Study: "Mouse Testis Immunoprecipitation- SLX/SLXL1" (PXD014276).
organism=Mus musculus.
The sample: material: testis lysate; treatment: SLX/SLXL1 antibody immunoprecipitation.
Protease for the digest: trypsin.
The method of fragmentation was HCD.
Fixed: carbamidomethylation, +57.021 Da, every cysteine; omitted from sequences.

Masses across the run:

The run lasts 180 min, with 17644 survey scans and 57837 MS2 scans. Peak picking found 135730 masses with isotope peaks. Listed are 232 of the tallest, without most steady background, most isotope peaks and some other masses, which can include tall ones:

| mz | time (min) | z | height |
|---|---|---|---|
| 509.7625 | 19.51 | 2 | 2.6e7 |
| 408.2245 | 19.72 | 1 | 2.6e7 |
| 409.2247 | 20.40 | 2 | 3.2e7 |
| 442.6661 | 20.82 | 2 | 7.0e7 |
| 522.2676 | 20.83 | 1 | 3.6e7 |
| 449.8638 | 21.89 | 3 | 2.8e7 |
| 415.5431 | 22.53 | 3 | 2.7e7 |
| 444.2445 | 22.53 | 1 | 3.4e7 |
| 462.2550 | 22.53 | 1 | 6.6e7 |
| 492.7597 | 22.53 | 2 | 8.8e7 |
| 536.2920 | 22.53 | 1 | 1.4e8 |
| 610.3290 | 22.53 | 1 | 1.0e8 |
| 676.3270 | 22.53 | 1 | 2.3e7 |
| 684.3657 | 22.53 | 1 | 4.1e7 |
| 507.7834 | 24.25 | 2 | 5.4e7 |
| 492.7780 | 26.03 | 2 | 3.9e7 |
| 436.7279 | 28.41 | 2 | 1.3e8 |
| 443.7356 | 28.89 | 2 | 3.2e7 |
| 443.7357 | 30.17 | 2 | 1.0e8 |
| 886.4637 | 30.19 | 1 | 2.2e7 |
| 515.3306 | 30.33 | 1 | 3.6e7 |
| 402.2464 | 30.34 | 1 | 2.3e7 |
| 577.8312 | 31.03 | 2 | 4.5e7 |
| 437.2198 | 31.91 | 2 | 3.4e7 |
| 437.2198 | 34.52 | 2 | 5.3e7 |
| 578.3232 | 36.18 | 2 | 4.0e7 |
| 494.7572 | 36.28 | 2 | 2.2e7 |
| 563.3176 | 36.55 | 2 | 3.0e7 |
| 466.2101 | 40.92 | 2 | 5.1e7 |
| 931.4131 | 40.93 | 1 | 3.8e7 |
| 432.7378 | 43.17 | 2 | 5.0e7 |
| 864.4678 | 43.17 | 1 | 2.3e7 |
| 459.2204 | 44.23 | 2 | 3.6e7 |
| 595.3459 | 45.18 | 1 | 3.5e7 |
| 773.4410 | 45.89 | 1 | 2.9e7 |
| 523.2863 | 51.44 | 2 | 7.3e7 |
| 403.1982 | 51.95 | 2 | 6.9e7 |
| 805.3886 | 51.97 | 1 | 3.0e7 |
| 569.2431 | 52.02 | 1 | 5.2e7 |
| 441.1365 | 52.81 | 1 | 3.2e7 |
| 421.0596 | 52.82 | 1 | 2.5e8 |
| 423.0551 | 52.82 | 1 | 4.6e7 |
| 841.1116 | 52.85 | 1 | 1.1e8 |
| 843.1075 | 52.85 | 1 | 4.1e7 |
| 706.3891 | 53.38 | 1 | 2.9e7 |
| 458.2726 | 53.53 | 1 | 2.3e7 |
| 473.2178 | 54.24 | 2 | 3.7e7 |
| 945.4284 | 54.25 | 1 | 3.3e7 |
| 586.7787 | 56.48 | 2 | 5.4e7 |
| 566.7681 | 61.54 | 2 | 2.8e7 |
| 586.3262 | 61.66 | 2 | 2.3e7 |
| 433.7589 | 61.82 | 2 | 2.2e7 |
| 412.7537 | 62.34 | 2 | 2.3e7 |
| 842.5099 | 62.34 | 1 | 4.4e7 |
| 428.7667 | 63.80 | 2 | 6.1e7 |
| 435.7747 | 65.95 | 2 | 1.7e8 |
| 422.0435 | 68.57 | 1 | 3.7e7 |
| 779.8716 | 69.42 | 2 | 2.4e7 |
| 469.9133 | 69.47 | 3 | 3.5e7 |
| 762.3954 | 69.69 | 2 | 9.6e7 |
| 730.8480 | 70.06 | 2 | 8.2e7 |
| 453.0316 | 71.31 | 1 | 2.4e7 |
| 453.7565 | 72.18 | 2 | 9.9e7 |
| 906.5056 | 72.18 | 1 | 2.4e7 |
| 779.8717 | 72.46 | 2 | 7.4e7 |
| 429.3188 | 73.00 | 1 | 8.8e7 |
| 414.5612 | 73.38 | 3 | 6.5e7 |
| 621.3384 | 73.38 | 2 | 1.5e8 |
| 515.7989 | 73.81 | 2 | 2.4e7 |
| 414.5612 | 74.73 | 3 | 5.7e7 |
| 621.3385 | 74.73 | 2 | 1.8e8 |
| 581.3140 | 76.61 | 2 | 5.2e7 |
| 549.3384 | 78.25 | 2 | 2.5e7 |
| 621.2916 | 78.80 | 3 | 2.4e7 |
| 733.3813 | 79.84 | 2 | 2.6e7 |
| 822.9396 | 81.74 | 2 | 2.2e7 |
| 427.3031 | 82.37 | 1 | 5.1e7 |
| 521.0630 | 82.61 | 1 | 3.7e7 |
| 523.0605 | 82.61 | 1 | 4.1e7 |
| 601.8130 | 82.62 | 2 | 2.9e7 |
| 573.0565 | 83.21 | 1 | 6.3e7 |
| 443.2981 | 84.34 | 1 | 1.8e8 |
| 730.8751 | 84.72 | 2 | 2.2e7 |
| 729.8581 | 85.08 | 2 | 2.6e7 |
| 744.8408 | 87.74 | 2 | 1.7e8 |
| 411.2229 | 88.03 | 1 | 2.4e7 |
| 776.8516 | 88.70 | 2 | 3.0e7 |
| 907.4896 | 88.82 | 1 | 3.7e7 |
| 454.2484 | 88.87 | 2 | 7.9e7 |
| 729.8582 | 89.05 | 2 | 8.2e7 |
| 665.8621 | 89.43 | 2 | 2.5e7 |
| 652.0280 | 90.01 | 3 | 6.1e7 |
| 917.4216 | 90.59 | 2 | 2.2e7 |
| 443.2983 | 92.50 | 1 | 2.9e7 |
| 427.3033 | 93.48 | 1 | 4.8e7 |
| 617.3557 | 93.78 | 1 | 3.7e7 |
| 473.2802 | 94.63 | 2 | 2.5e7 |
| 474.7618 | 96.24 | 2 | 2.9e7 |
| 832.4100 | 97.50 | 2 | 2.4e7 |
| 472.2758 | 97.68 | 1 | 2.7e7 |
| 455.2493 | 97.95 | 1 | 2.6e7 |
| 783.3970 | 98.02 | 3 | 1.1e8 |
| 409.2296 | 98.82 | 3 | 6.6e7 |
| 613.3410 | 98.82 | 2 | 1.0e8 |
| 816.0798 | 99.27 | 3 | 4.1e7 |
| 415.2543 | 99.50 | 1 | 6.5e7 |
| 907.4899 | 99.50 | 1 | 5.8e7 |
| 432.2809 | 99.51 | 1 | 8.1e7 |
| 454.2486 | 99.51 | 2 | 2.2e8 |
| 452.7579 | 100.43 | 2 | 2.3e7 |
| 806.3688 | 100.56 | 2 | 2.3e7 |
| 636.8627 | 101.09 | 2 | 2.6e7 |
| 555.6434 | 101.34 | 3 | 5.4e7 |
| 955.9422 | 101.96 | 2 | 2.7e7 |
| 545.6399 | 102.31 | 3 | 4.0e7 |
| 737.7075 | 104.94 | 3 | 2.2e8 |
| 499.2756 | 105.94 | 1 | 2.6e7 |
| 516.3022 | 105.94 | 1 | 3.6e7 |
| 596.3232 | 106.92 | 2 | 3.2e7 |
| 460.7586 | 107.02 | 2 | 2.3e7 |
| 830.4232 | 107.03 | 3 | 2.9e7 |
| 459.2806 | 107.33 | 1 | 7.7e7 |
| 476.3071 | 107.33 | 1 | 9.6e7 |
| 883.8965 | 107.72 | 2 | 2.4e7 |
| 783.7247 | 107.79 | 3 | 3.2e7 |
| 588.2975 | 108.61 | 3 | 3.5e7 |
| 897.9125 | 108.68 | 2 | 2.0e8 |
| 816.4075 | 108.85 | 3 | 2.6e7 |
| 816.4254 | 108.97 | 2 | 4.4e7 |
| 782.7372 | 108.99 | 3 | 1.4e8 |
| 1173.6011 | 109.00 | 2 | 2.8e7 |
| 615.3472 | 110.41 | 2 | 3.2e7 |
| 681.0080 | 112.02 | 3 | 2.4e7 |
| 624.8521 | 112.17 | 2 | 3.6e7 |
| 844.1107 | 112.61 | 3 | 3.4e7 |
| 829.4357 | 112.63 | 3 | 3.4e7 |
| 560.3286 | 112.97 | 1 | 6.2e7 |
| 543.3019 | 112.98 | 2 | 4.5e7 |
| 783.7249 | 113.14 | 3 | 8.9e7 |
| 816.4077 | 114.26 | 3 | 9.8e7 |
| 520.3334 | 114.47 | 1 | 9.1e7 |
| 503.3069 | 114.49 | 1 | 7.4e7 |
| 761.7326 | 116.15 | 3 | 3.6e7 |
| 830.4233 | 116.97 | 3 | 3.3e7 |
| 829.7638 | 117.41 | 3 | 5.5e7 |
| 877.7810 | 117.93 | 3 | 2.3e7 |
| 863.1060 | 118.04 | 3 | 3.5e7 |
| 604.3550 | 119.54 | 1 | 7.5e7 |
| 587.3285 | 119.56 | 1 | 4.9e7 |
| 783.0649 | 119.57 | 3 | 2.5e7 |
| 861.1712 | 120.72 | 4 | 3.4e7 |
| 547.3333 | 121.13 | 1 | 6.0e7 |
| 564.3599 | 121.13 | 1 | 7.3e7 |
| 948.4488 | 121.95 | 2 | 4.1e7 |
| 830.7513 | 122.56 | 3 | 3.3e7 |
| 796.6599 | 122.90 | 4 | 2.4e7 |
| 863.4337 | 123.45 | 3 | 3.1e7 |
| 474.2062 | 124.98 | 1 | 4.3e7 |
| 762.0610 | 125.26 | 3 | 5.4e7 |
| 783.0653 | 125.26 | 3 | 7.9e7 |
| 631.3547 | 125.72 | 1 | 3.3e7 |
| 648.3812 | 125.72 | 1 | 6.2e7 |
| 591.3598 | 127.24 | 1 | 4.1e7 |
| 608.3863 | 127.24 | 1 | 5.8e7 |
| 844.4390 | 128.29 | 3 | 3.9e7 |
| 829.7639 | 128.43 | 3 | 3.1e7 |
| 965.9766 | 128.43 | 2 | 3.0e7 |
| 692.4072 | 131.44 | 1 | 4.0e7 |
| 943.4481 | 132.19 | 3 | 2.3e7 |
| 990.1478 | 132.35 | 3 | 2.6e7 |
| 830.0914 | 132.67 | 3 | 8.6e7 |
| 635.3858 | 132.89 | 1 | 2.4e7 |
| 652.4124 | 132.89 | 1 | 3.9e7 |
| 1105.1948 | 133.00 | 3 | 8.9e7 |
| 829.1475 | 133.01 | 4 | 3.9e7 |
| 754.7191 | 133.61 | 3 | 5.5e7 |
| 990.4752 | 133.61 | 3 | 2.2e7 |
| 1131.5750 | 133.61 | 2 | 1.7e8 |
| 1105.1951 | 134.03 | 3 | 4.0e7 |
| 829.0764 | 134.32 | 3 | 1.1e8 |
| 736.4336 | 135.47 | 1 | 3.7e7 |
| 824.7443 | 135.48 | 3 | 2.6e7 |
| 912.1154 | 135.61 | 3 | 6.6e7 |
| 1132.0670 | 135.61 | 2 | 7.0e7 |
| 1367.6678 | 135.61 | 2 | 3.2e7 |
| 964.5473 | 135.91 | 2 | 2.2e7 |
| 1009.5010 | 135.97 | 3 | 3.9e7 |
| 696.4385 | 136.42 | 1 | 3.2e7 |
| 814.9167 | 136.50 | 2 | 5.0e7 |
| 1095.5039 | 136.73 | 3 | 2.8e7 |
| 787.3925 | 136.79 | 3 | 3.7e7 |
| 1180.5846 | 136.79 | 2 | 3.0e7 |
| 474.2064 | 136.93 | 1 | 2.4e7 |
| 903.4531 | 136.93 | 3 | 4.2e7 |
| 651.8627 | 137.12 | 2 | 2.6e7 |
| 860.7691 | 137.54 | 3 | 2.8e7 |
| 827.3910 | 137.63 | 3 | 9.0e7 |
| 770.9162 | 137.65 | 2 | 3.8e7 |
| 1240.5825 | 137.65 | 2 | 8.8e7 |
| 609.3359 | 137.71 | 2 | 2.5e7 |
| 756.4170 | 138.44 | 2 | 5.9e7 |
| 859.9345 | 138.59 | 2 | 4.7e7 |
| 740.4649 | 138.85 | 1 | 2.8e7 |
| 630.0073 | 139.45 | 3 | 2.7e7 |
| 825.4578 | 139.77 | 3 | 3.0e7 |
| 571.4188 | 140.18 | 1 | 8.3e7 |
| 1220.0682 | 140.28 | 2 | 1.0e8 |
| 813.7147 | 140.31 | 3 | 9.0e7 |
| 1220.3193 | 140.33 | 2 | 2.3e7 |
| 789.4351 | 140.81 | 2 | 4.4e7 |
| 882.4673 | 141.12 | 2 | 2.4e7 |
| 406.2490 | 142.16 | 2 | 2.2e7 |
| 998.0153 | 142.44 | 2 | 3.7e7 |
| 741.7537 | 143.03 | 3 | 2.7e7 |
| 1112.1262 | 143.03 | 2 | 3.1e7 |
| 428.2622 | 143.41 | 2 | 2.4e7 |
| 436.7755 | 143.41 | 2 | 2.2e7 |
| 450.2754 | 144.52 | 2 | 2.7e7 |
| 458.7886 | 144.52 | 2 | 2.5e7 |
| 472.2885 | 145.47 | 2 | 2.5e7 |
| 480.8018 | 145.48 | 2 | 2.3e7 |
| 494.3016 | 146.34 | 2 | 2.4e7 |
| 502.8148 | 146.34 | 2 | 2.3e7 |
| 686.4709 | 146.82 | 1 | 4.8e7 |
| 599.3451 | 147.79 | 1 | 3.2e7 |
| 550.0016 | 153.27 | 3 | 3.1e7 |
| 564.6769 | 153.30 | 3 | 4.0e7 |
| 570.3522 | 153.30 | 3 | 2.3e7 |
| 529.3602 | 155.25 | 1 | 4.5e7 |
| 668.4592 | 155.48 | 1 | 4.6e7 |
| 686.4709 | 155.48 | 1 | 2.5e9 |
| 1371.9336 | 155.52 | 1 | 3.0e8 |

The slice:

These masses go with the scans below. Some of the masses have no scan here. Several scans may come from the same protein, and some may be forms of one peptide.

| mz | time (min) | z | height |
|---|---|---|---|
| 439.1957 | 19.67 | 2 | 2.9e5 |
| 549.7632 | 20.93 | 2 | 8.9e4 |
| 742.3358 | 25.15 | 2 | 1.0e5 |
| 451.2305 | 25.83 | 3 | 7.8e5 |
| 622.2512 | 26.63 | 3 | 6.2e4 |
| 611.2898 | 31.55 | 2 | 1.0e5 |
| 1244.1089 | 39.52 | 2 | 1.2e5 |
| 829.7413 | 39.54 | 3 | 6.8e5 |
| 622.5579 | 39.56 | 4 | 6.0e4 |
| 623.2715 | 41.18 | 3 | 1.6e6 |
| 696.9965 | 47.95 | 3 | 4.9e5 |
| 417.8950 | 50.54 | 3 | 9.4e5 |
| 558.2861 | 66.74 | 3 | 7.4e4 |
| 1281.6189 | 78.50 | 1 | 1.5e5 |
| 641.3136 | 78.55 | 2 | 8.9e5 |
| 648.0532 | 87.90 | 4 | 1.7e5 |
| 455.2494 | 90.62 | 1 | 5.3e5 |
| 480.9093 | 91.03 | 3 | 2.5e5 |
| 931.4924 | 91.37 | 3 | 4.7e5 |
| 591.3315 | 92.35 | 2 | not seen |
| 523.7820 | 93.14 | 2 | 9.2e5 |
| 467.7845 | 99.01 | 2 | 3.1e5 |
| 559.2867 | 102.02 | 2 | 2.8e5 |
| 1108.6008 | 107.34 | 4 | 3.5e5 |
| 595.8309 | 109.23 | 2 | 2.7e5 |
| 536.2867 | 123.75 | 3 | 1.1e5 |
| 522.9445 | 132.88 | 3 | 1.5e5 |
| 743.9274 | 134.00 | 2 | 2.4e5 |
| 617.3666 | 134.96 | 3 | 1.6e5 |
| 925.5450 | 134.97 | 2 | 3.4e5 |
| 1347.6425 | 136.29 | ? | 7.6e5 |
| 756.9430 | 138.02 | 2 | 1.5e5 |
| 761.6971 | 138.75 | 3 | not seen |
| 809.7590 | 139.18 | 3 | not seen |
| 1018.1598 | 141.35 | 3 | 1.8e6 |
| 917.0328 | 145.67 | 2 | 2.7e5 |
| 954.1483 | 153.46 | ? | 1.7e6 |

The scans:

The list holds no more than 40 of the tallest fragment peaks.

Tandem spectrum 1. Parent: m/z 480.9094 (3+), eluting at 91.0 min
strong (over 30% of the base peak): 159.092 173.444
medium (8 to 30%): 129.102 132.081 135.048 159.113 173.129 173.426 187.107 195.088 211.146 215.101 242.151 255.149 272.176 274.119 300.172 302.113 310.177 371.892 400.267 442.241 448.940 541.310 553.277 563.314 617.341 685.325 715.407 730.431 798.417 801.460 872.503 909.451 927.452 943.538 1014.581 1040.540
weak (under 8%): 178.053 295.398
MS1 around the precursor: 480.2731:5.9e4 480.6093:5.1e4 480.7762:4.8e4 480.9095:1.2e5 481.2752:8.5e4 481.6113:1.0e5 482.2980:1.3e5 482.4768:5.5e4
Ion assignments: 129.102 is y1-H2O; 159.092 is Imm-W; 187.107 is a2; 215.101 is b2; 442.241 is y4; 553.277 is y5-H2O; 685.325 is y6; 798.417 is y7; 909.451 is y8-H2O; 927.452 is y8; 1040.540 is y9
What it could be: {"VDWLELNETGHK": 0.99}
Source protein: Intraflagellar transport protein 172 homolog (Ift172, Q6VH22)
Probably co-isolated: VSLQAAAALHGIYK/3 at m/z 481.28, with 310.177 is y2; 617.341 is y5; 801.460 is y7; 872.503 is y8; 943.538 is y9

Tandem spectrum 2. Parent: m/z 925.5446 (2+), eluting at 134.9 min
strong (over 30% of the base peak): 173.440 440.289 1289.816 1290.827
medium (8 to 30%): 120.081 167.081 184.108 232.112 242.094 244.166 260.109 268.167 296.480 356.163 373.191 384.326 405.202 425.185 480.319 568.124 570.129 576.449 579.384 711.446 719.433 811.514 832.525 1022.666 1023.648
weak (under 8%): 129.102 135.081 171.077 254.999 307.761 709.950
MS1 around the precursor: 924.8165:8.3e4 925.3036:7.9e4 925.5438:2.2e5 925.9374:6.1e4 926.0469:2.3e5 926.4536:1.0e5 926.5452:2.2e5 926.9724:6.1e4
Ion assignments: 129.102 is y1-H2O; 232.112 is a2; 242.094 is b2-H2O; 244.166 is y2; 260.109 is b2; 268.167 is internal-PGI; 356.163 is b3-NH3; 373.191 is b3; 440.289 is y4; 480.319 is internal-PGIIV; 711.446 is y7; 1022.666 is y10; 1289.816 is y13; 1290.827 is y13 iso1
What it could be: {"QMLSTPGIIVVGTIPVPK": 0.90}
Source protein: Cancer-related nucleoside-triphosphatase homolog (Ntpcr, Q9CQA9)

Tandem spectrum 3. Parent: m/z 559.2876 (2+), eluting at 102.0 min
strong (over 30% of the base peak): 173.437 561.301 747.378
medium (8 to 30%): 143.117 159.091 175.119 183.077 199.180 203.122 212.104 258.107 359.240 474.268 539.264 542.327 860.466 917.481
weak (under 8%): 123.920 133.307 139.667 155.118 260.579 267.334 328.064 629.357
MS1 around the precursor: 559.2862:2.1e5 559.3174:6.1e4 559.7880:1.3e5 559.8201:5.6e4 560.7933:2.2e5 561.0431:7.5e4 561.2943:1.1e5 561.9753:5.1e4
Ion assignments: 159.091 is Imm-W; 175.119 is y1; 183.077 is b2-H2O; 258.107 is b3; 359.240 is y3; 474.268 is y4; 539.264 is b5-H2O; 561.301 is y5; 747.378 is y6; 860.466 is y7; 917.481 is y8
What it could be: {"EAGLWSDALR": 0.99}
Source protein: Intraflagellar transport protein 172 homolog (Ift172, Q6VH22)

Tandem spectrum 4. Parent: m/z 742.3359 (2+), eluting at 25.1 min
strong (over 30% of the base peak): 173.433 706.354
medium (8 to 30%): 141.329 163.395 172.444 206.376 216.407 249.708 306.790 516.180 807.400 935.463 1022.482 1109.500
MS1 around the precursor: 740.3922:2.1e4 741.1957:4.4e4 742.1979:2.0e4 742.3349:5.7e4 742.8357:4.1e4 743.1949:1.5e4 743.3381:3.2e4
Ion assignments: 706.354 is y8; 807.400 is y9; 935.463 is y10; 1022.482 is y11; 1109.500 is y12
What it could be: {"TGSESSQTGASATSGR": 0.90}
Source protein: Eukaryotic translation initiation factor 4B (Eif4b, Q8BGD9)

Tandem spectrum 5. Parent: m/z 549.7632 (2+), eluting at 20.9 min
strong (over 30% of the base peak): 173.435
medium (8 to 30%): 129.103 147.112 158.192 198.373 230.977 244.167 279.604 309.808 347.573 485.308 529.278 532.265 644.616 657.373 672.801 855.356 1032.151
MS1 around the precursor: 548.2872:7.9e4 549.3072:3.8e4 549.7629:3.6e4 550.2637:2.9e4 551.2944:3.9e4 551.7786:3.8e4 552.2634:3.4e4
Ion assignments: 129.103 is y1-H2O; 147.112 is y1; 244.167 is y2; 529.278 is y5; 657.373 is y6; 855.356 is b8
What it could be: {"[Gln->pyro-Glu]-QNTDKGNNPK": 0.90}
Source protein: Pre-mRNA-processing-splicing factor 8 (Prpf8, Q99PV0)

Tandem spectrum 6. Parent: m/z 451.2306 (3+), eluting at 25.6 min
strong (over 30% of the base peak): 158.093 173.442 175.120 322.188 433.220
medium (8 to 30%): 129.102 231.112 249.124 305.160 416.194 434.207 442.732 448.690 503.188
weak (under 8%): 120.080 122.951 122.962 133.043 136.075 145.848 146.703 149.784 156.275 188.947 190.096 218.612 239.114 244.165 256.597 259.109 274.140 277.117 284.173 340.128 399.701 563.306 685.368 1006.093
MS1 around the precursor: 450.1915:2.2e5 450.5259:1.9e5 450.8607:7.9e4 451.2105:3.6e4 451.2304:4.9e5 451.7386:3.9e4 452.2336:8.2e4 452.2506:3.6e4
Ion assignments: no assignments
What it could be: not identified

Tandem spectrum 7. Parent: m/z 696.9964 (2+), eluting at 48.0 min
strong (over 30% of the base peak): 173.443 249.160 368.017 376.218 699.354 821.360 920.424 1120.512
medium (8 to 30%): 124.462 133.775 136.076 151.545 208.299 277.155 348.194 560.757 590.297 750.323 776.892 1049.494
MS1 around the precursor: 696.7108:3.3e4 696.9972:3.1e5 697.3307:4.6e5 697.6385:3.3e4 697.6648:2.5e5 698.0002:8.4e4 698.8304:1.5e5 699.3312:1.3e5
Ion assignments: no assignments
What it could be: unknown

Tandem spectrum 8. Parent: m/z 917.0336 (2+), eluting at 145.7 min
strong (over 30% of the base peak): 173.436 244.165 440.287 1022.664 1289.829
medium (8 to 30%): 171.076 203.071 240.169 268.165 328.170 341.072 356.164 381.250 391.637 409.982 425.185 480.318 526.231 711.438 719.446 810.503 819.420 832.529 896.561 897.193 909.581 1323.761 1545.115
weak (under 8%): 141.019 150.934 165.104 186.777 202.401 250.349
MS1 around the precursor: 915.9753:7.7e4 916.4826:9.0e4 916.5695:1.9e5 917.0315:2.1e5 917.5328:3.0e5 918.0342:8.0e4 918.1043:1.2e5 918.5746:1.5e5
Compared with scan 2, the neutral mass is about 17.02 Da lighter. The peaks in common include that scan's y2, y4, y7, y10 and y13. Shifted by that mass: that scan's b3 to 356.164.
Ion assignments: 244.165 is y2; 268.165 is internal-PGI; 328.170 is a3; 356.164 is b3; 381.250 is internal-PGII; 425.185 is b4-H2O; 440.287 is y4; 480.318 is internal-PGIIV; 526.231 is b5-H2O; 711.438 is y7; 810.503 is y8; 909.581 is y9; 1022.664 is y10; 1289.829 is y13
What it could be: {"[Gln->pyro-Glu]-QMLSTPGIIVVGTIPVPK": 0.90}
Source protein: Cancer-related nucleoside-triphosphatase homolog (Ntpcr, Q9CQA9)

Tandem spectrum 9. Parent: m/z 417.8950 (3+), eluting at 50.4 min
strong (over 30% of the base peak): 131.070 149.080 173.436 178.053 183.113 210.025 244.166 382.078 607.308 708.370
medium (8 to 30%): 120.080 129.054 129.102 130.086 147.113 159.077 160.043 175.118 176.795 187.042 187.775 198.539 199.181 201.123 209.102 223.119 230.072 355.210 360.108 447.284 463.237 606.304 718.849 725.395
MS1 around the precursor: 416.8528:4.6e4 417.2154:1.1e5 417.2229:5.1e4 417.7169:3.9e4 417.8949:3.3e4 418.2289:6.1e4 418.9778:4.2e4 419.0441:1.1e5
Ion assignments: no assignments
What it could be: no confident match

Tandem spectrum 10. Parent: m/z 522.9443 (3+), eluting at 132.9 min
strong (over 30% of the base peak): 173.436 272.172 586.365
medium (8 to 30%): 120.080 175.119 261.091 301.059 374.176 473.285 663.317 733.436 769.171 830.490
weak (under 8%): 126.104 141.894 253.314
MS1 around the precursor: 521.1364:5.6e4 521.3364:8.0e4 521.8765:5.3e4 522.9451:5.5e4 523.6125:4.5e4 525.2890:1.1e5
Ion assignments: 120.080 is Imm-F; 175.119 is y1; 261.091 is b2; 374.176 is b3; 473.285 is y4; 586.365 is y5; 733.436 is y6; 830.490 is y7
What it could be: {"MELFSQPFIQAVR with an M+1 precursor": 0.99}
Source protein: Cancer-related nucleoside-triphosphatase homolog (Ntpcr, Q9CQA9)

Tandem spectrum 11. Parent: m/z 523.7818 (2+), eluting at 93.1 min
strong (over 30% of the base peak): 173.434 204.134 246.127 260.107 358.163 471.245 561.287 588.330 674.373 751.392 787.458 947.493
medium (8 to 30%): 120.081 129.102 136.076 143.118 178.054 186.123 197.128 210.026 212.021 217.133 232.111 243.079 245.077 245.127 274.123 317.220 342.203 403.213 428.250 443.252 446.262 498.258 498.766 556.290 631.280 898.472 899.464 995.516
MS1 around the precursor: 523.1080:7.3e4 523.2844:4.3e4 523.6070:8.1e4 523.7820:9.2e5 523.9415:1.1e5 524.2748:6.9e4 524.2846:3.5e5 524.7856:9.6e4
Ion assignments: 129.102 is y1-H2O; 186.123 is y2-H2O; 204.134 is y2; 232.111 is a2; 245.077 is internal-DE; 246.127 is internal-CI-CO; 260.107 is b2; 274.123 is internal-CI; 317.220 is y3; 342.203 is internal-IID; 358.163 is internal-IDE; 428.250 is y4-H2O; 446.262 is y4; 471.245 is internal-IIDE; 561.287 is y5; 674.373 is y6; 787.458 is y7; 947.493 is y8
What it could be: {"VCIIDEIGK": 0.99}
Source protein: Cancer-related nucleoside-triphosphatase homolog (Ntpcr, Q9CQA9)

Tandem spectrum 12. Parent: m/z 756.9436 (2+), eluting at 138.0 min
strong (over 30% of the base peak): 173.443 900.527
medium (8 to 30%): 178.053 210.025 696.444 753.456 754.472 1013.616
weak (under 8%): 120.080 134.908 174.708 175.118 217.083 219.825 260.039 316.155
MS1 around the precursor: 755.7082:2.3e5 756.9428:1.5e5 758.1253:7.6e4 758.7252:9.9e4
Ion assignments: 120.080 is Imm-F; 175.118 is y1; 696.444 is y6; 753.456 is y7; 900.527 is y8; 1013.616 is y9
What it could be: {"ALDTVLFGPPLLTR": 0.90}
Source protein: Stromal interaction molecule 1 (Stim1, P70302)

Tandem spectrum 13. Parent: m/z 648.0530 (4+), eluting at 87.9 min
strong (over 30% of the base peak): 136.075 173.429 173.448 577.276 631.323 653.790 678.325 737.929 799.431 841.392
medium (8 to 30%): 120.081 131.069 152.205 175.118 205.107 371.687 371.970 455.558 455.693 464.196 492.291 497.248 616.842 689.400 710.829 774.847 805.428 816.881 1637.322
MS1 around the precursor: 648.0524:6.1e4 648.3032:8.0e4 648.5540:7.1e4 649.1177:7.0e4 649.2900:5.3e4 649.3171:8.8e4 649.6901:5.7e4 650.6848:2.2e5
Ion assignments: 136.075 is Imm-Y; 175.118 is y1; 464.196 is y3; 577.276 is y4; 653.790 is b11^2; 678.325 is y5; 774.847 is b13^2; 841.392 is y6
What it could be: {"MYSHPLHNDPNLETVYTLCER": 0.90}
Source protein: Exosome RNA helicase MTR4 (Mtrex, Q9CZU3)

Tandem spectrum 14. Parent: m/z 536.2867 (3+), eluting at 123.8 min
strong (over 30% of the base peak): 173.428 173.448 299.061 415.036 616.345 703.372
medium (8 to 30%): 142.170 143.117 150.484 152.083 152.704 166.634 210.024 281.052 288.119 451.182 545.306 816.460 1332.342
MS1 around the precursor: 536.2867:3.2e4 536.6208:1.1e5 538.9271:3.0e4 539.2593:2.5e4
Ion assignments: 288.119 is internal-SEA; 451.182 is b4; 545.306 is y4; 616.345 is y5; 703.372 is y6; 816.460 is y7
What it could be: {"YSEAVQLLSAELQR": 0.90}
Source protein: Intraflagellar transport protein 70B (Ift70b, Q9CY00) (or a close relative)

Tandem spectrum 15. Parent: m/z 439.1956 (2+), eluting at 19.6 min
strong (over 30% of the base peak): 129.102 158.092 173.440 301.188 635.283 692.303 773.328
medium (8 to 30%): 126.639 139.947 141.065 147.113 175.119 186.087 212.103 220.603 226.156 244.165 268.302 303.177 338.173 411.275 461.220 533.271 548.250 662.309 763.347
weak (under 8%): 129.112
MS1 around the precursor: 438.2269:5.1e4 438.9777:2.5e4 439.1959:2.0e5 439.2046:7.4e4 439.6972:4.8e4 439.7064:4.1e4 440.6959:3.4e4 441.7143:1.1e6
Ion assignments: 129.102 is y1-H2O; 147.113 is y1; 158.092 is a2; 186.087 is b2; 226.156 is y2-H2O; 244.165 is y2; 301.188 is y3; 461.220 is y4; 548.250 is y5; 635.283 is y6; 692.303 is y7; 763.347 is y8
What it could be: {"NAGSSCGPK": 0.99}
Source protein: Cancer-related nucleoside-triphosphatase homolog (Ntpcr, Q9CQA9)

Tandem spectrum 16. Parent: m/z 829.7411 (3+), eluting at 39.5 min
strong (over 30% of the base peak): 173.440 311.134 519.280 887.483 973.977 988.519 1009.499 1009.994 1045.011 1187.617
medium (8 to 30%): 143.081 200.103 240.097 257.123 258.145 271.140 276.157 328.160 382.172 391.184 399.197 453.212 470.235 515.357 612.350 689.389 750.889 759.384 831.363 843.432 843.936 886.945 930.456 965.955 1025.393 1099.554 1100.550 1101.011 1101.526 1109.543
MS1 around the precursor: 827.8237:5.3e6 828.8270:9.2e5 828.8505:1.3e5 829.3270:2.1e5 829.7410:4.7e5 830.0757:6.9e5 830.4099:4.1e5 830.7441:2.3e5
Ion assignments: 143.081 is b2; 200.103 is internal-AQ; 257.123 is internal-QQ; 258.145 is y2-H2O; 271.140 is b3; 276.157 is y2; 328.160 is internal-AQQ; 382.172 is b4-NH3; 391.184 is y3; 399.197 is b4; 453.212 is b5-NH3; 470.235 is b5; 519.280 is y4; 689.389 is y6; 750.889 is y14^2; 843.432 is y16^2; 843.936 is y16^2 iso1; 886.945 is y17^2; 887.483 is y8; 930.456 is y18^2; 973.977 is y19^2; 988.519 is y9; 1009.499 is y20^2; 1009.994 is y20^2 iso1; 1045.011 is y21^2; 1099.554 is y10-NH3; 1187.617 is y11
What it could be: {"AAQQAASSSGQGQQAQTPTGIKDEK": 0.99}
Source protein: a variant or close relative of Casein kinase I isoform alpha (Csnk1a1, Q8BK63)

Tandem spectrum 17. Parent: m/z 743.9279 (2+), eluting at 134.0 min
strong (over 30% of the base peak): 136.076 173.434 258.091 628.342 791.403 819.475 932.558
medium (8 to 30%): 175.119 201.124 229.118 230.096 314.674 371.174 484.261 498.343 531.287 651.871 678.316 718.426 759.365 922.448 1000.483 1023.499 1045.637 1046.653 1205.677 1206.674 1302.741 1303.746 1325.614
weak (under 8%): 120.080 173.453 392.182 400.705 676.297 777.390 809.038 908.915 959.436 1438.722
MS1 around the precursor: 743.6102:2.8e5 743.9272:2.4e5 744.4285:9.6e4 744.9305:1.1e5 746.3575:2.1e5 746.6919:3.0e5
Ion assignments: 136.076 is Imm-Y; 175.119 is y1; 371.174 is internal-LPC; 484.261 is internal-LPCL; 498.343 is y4; 651.871 is y11^2; 718.426 is y6; 819.475 is y7; 932.558 is y8; 1045.637 is y9; 1205.677 is y10; 1206.674 is y10 iso1; 1302.741 is y11; 1303.746 is y11 iso1
What it could be: {"ALPCLITGYPILR": 0.99}
Source protein: Intraflagellar transport protein 172 homolog (Ift172, Q6VH22)

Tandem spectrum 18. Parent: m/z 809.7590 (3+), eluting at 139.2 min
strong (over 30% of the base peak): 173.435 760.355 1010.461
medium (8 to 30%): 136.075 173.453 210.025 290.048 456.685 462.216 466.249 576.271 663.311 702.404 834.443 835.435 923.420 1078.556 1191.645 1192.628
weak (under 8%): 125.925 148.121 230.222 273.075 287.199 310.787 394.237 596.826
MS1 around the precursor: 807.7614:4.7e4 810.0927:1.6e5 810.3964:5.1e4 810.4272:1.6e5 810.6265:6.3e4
Ion assignments: 136.075 is Imm-Y; 462.216 is y11^2; 576.271 is y8; 663.311 is y9; 760.355 is y10; 834.443 is b9; 923.420 is y11; 1010.461 is y12; 1078.556 is b11; 1191.645 is b12
What it could be: {"TPPSPGSPLPFLLLSYPSGGSGGGGK": 0.90}
Source protein: Isoform 2 of Protein RUFY3 (Rufy3, Q9D394-2) (or a close relative)

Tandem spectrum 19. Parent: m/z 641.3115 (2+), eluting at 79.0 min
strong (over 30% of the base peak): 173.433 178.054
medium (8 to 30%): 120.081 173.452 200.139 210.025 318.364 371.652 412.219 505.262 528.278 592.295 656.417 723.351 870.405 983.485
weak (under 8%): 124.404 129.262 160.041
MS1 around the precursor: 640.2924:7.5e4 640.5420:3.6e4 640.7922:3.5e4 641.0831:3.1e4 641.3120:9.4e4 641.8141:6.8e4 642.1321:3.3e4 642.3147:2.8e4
Ion assignments: 120.081 is Imm-F; 412.219 is b4; 505.262 is y5; 592.295 is y6; 870.405 is y8; 983.485 is y9
What it could be: {"SPNLFMSPSSSK": 0.90}
Source protein: Predicted gene, 50092 (Gm50092, A0A3Q4EGK1)

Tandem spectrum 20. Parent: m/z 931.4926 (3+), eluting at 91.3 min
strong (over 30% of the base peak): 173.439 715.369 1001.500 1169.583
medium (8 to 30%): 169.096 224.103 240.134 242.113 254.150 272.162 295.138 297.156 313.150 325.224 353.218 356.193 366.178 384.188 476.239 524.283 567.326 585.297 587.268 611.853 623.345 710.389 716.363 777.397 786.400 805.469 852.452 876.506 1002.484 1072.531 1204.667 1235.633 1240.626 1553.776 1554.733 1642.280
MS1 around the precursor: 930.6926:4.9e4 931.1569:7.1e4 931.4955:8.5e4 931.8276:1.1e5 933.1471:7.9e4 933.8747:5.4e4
Ion assignments: no assignments
What it could be: unknown

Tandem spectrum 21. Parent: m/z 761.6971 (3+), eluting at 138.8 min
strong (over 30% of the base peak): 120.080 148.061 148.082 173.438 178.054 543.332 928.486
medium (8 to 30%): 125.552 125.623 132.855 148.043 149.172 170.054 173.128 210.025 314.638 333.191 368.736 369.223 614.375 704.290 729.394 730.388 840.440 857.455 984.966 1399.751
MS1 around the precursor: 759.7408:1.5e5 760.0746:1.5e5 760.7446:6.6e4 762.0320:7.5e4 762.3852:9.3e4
Ion assignments: 120.080 is Imm-F; 333.191 is y2; 543.332 is y4; 614.375 is y5; 704.290 is b7; 729.394 is y6; 840.440 is y7-NH3; 857.455 is y7; 928.486 is y8
What it could be: {"STENSNAFQDFLAQDAPLWK with an M+1 precursor": 0.90}
Source protein: Testis-expressed protein 22 (Tex22, Q9D9U4)

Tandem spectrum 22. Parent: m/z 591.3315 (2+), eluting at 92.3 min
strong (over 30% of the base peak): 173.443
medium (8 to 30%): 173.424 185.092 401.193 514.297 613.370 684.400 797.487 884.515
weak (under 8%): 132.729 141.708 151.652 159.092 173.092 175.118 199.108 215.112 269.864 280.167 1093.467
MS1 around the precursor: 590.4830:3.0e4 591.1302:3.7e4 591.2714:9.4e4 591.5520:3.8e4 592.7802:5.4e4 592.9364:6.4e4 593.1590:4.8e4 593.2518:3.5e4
Ion assignments: 173.092 is a2; 175.118 is y1; 514.297 is y4; 613.370 is y5; 684.400 is y6; 797.487 is y7; 884.515 is y8
What it could be: {"EAPSLAVPLER": 0.99}
Source protein: Ubiquitin carboxyl-terminal hydrolase 42 (Usp42, B2RQC2)

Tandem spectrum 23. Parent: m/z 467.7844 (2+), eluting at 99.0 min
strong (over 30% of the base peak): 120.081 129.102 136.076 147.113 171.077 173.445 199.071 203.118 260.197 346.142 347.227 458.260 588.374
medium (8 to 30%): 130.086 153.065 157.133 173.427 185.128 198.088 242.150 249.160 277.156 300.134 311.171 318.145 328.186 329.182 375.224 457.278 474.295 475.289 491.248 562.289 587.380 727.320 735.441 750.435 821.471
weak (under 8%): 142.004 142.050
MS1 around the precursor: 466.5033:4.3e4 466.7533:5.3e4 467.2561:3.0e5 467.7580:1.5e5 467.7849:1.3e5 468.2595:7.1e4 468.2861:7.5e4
Ion assignments: 129.102 is y1-H2O; 130.086 is y1-NH3; 136.076 is Imm-Y; 147.113 is y1; 157.133 is a2; 185.128 is b2; 260.197 is y2; 328.186 is internal-LVD; 375.224 is y3; 474.295 is y4; 491.248 is internal-YLVD; 587.380 is y5; 750.435 is y6; 821.471 is y7
What it could be: {"LAYLVDIK": 0.99}
Source protein: Intraflagellar transport protein 172 homolog (Ift172, Q6VH22)

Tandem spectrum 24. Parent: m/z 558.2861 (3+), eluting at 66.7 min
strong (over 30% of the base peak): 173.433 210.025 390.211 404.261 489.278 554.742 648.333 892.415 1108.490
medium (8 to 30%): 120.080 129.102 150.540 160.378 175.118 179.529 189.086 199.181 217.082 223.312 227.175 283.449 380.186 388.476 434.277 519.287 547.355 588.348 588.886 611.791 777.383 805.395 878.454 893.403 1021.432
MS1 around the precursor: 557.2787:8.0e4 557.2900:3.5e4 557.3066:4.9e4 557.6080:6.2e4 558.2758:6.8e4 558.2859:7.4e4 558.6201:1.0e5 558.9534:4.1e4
Ion assignments: 175.118 is y1; 189.086 is internal-SE-CO; 199.181 is internal-LL-CO; 217.082 is internal-SE; 227.175 is internal-LL; 380.186 is y6-H2O^2; 404.261 is y3; 434.277 is b4-H2O; 519.287 is y4; 547.355 is b5-H2O; 554.742 is y9^2; 648.333 is y5; 777.383 is y6; 878.454 is b8-H2O; 892.415 is y7; 1021.432 is y8; 1108.490 is y9
What it could be: {"QPLLLSEDEEDTKR": 0.99}
Source protein: Eukaryotic translation initiation factor 3 subunit C (Eif3c, Q8R1B4)
Probably co-isolated: PGHLQEGFGCVVTNR/3 at m/z 557.61, with 390.211 is y3; 489.278 is y4; 588.348 is y5; 805.395 is y7

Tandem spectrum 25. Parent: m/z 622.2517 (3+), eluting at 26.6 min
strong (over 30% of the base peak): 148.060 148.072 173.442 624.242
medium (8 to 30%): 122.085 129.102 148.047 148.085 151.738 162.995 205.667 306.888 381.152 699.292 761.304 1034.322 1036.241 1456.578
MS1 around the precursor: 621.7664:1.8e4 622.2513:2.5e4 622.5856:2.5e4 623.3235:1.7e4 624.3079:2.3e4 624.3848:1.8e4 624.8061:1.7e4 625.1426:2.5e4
Ion assignments: 381.152 is y6^2; 624.242 is y5; 761.304 is y6
What it could be: {"DRDSEATAEEHSDCSR": 0.60}
Source protein: Centrosomal protein of 97 kDa (Cep97, Q9CZ62), if the peptide is right

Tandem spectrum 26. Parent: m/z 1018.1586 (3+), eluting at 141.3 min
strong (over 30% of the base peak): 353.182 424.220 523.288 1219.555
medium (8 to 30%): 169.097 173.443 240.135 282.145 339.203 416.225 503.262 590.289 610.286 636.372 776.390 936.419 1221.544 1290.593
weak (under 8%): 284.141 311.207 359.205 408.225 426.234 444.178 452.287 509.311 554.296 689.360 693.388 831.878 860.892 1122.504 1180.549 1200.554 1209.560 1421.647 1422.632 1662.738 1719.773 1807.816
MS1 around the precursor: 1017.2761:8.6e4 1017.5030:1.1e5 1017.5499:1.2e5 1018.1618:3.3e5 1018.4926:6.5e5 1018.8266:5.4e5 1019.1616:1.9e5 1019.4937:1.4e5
Ion assignments: 169.097 is internal-AP; 240.135 is internal-APA; 282.145 is b3; 284.141 is internal-PW; 339.203 is internal-PAAV; 353.182 is b4; 359.205 is y3; 416.225 is y4; 424.220 is b5; 426.234 is internal-PSALG; 452.287 is internal-PAAVL; 503.262 is y5; 509.311 is internal-PAAVLG; 523.288 is b6; 554.296 is internal-PSALGQ; 590.289 is y6; 610.286 is y11^2; 636.372 is b7; 689.360 is y7; 693.388 is b8; 776.390 is y8; 831.878 is y16^2; 936.419 is y9; 1122.504 is y10; 1180.549 is y24^2; 1219.555 is y11; 1290.593 is y12; 1662.738 is y16; 1719.773 is y17
What it could be: {"[Acetyl]-AAPAAVLGPSALGQSGPGSMAPWCSVSSGPSR": 0.99}
Source protein: THO complex subunit 3 (Thoc3, Q8VE80)

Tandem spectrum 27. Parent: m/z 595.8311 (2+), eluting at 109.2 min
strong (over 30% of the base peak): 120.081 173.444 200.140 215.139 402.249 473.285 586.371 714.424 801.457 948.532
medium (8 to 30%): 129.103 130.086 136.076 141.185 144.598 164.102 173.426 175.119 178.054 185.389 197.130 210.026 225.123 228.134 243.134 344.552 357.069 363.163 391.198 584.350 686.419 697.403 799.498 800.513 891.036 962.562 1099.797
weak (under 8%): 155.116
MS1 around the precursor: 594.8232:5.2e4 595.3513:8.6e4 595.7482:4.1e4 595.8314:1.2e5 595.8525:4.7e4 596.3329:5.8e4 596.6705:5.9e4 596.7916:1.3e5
Ion assignments: 120.081 is Imm-F; 175.119 is y1; 215.139 is a2; 225.123 is b2-H2O; 228.134 is internal-GAV; 243.134 is b2; 402.249 is y4; 473.285 is y5; 586.371 is y6; 697.403 is y7-NH3; 714.424 is y7; 801.457 is y8; 948.532 is y9
What it could be: {"ELFSQIAGAVR": 0.99}
Source protein: Testis-specific serine/threonine-protein kinase 6 (Tssk6, Q925K9)

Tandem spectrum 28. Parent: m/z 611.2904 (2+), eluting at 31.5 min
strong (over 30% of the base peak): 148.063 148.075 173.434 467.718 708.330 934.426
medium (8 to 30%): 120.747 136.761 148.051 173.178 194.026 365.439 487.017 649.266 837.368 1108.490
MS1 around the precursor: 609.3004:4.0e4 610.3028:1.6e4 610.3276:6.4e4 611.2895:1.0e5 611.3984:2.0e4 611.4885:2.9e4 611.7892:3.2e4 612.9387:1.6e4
Ion assignments: 467.718 is y9^2; 708.330 is y7; 837.368 is y8; 934.426 is y9; 1108.490 is y11
What it could be: {"ISSPESGSSQSR": 0.90}
Source protein: Predicted gene, 50092 (Gm50092, A0A3Q4EGK1)

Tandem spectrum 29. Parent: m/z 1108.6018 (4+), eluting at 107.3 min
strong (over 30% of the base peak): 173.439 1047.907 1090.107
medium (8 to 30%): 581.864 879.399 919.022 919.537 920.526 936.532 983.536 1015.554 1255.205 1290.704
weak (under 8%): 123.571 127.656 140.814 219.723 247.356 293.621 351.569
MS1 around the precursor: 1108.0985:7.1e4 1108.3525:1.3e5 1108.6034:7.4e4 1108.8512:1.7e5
Ion assignments: no assignments
What it could be: not identified

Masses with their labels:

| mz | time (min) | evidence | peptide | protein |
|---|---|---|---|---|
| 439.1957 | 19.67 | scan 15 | NAGSSCGPK | Ntpcr |
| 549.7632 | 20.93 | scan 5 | [Gln->pyro-Glu]-QNTDKGNNPK | Prpf8 |
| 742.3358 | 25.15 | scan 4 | TGSESSQTGASATSGR | Eif4b |
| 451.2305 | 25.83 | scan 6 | no label | - |
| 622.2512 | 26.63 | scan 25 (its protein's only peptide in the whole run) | DRDSEATAEEHSDCSR (uncertain) | Cep97, if the peptide is right (rests on one peptide) |
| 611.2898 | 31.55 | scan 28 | ISSPESGSSQSR | Predicted gene, 50092 (A0A3Q4EGK1) |
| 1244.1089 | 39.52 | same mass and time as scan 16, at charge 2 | AAQQAASSSGQGQQAQTPTGIKDEK | a variant or close relative of Csnk1a1 |
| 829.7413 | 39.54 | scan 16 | AAQQAASSSGQGQQAQTPTGIKDEK | a variant or close relative of Csnk1a1 |
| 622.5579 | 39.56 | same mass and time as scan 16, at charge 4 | AAQQAASSSGQGQQAQTPTGIKDEK | a variant or close relative of Csnk1a1 |
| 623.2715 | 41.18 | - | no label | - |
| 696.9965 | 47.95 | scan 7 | no label | - |
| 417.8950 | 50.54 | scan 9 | no label | - |
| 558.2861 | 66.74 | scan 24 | QPLLLSEDEEDTKR | Eif3c |
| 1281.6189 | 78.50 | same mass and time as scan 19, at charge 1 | SPNLFMSPSSSK | Predicted gene, 50092 (A0A3Q4EGK1) |
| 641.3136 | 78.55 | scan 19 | SPNLFMSPSSSK | Predicted gene, 50092 (A0A3Q4EGK1) |
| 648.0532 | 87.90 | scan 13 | MYSHPLHNDPNLETVYTLCER | Mtrex |
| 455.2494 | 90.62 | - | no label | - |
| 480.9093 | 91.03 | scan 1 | VDWLELNETGHK | Ift172 |
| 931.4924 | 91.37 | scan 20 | no label | - |
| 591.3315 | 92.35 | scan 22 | EAPSLAVPLER | Usp42 |
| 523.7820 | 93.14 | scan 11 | VCIIDEIGK | Ntpcr |
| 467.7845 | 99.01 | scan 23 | LAYLVDIK | Ift172 |
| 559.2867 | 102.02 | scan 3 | EAGLWSDALR | Ift172 |
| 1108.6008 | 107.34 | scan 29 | no label | - |
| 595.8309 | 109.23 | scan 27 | ELFSQIAGAVR | Tssk6 |
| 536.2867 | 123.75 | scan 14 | YSEAVQLLSAELQR | Ift70b (or a close relative) |
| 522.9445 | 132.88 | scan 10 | MELFSQPFIQAVR with an M+1 precursor | Ntpcr |
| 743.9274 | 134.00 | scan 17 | ALPCLITGYPILR | Ift172 |
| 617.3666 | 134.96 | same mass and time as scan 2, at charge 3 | QMLSTPGIIVVGTIPVPK | Ntpcr |
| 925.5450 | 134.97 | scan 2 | QMLSTPGIIVVGTIPVPK | Ntpcr |
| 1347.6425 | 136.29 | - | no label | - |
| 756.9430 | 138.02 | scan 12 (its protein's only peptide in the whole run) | ALDTVLFGPPLLTR | Stim1 (rests on one peptide) |
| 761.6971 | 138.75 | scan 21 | STENSNAFQDFLAQDAPLWK with an M+1 precursor | Tex22 |
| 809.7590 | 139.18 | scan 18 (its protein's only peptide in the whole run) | TPPSPGSPLPFLLLSYPSGGSGGGGK | Rufy3 (or a close relative) (rests on one peptide) |
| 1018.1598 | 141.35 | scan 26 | [Acetyl]-AAPAAVLGPSALGQSGPGSMAPWCSVSSGPSR | Thoc3 |
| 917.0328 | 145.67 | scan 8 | [Gln->pyro-Glu]-QMLSTPGIIVVGTIPVPK | Ntpcr |
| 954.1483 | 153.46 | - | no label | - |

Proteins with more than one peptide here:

- Scans 1, 3, 17 and 23: 4 peptides of Intraflagellar transport protein 172 homolog (Ift172, Q6VH22). These scans cover residues 459-466, 488-499, 1238-1247 and 1683-1695 of its 1749 residues.
- Scans 2, 8, 10, 11 and 15: 4 peptides of Cancer-related nucleoside-triphosphatase homolog (Ntpcr, Q9CQA9). These scans cover residues 98-106 and 109-148 of its 190 residues.
- Scans 19 and 28: 2 peptides of Predicted gene, 50092 (Gm50092, A0A3Q4EGK1). These scans cover residues 80-91 and 436-447 of its 575 residues.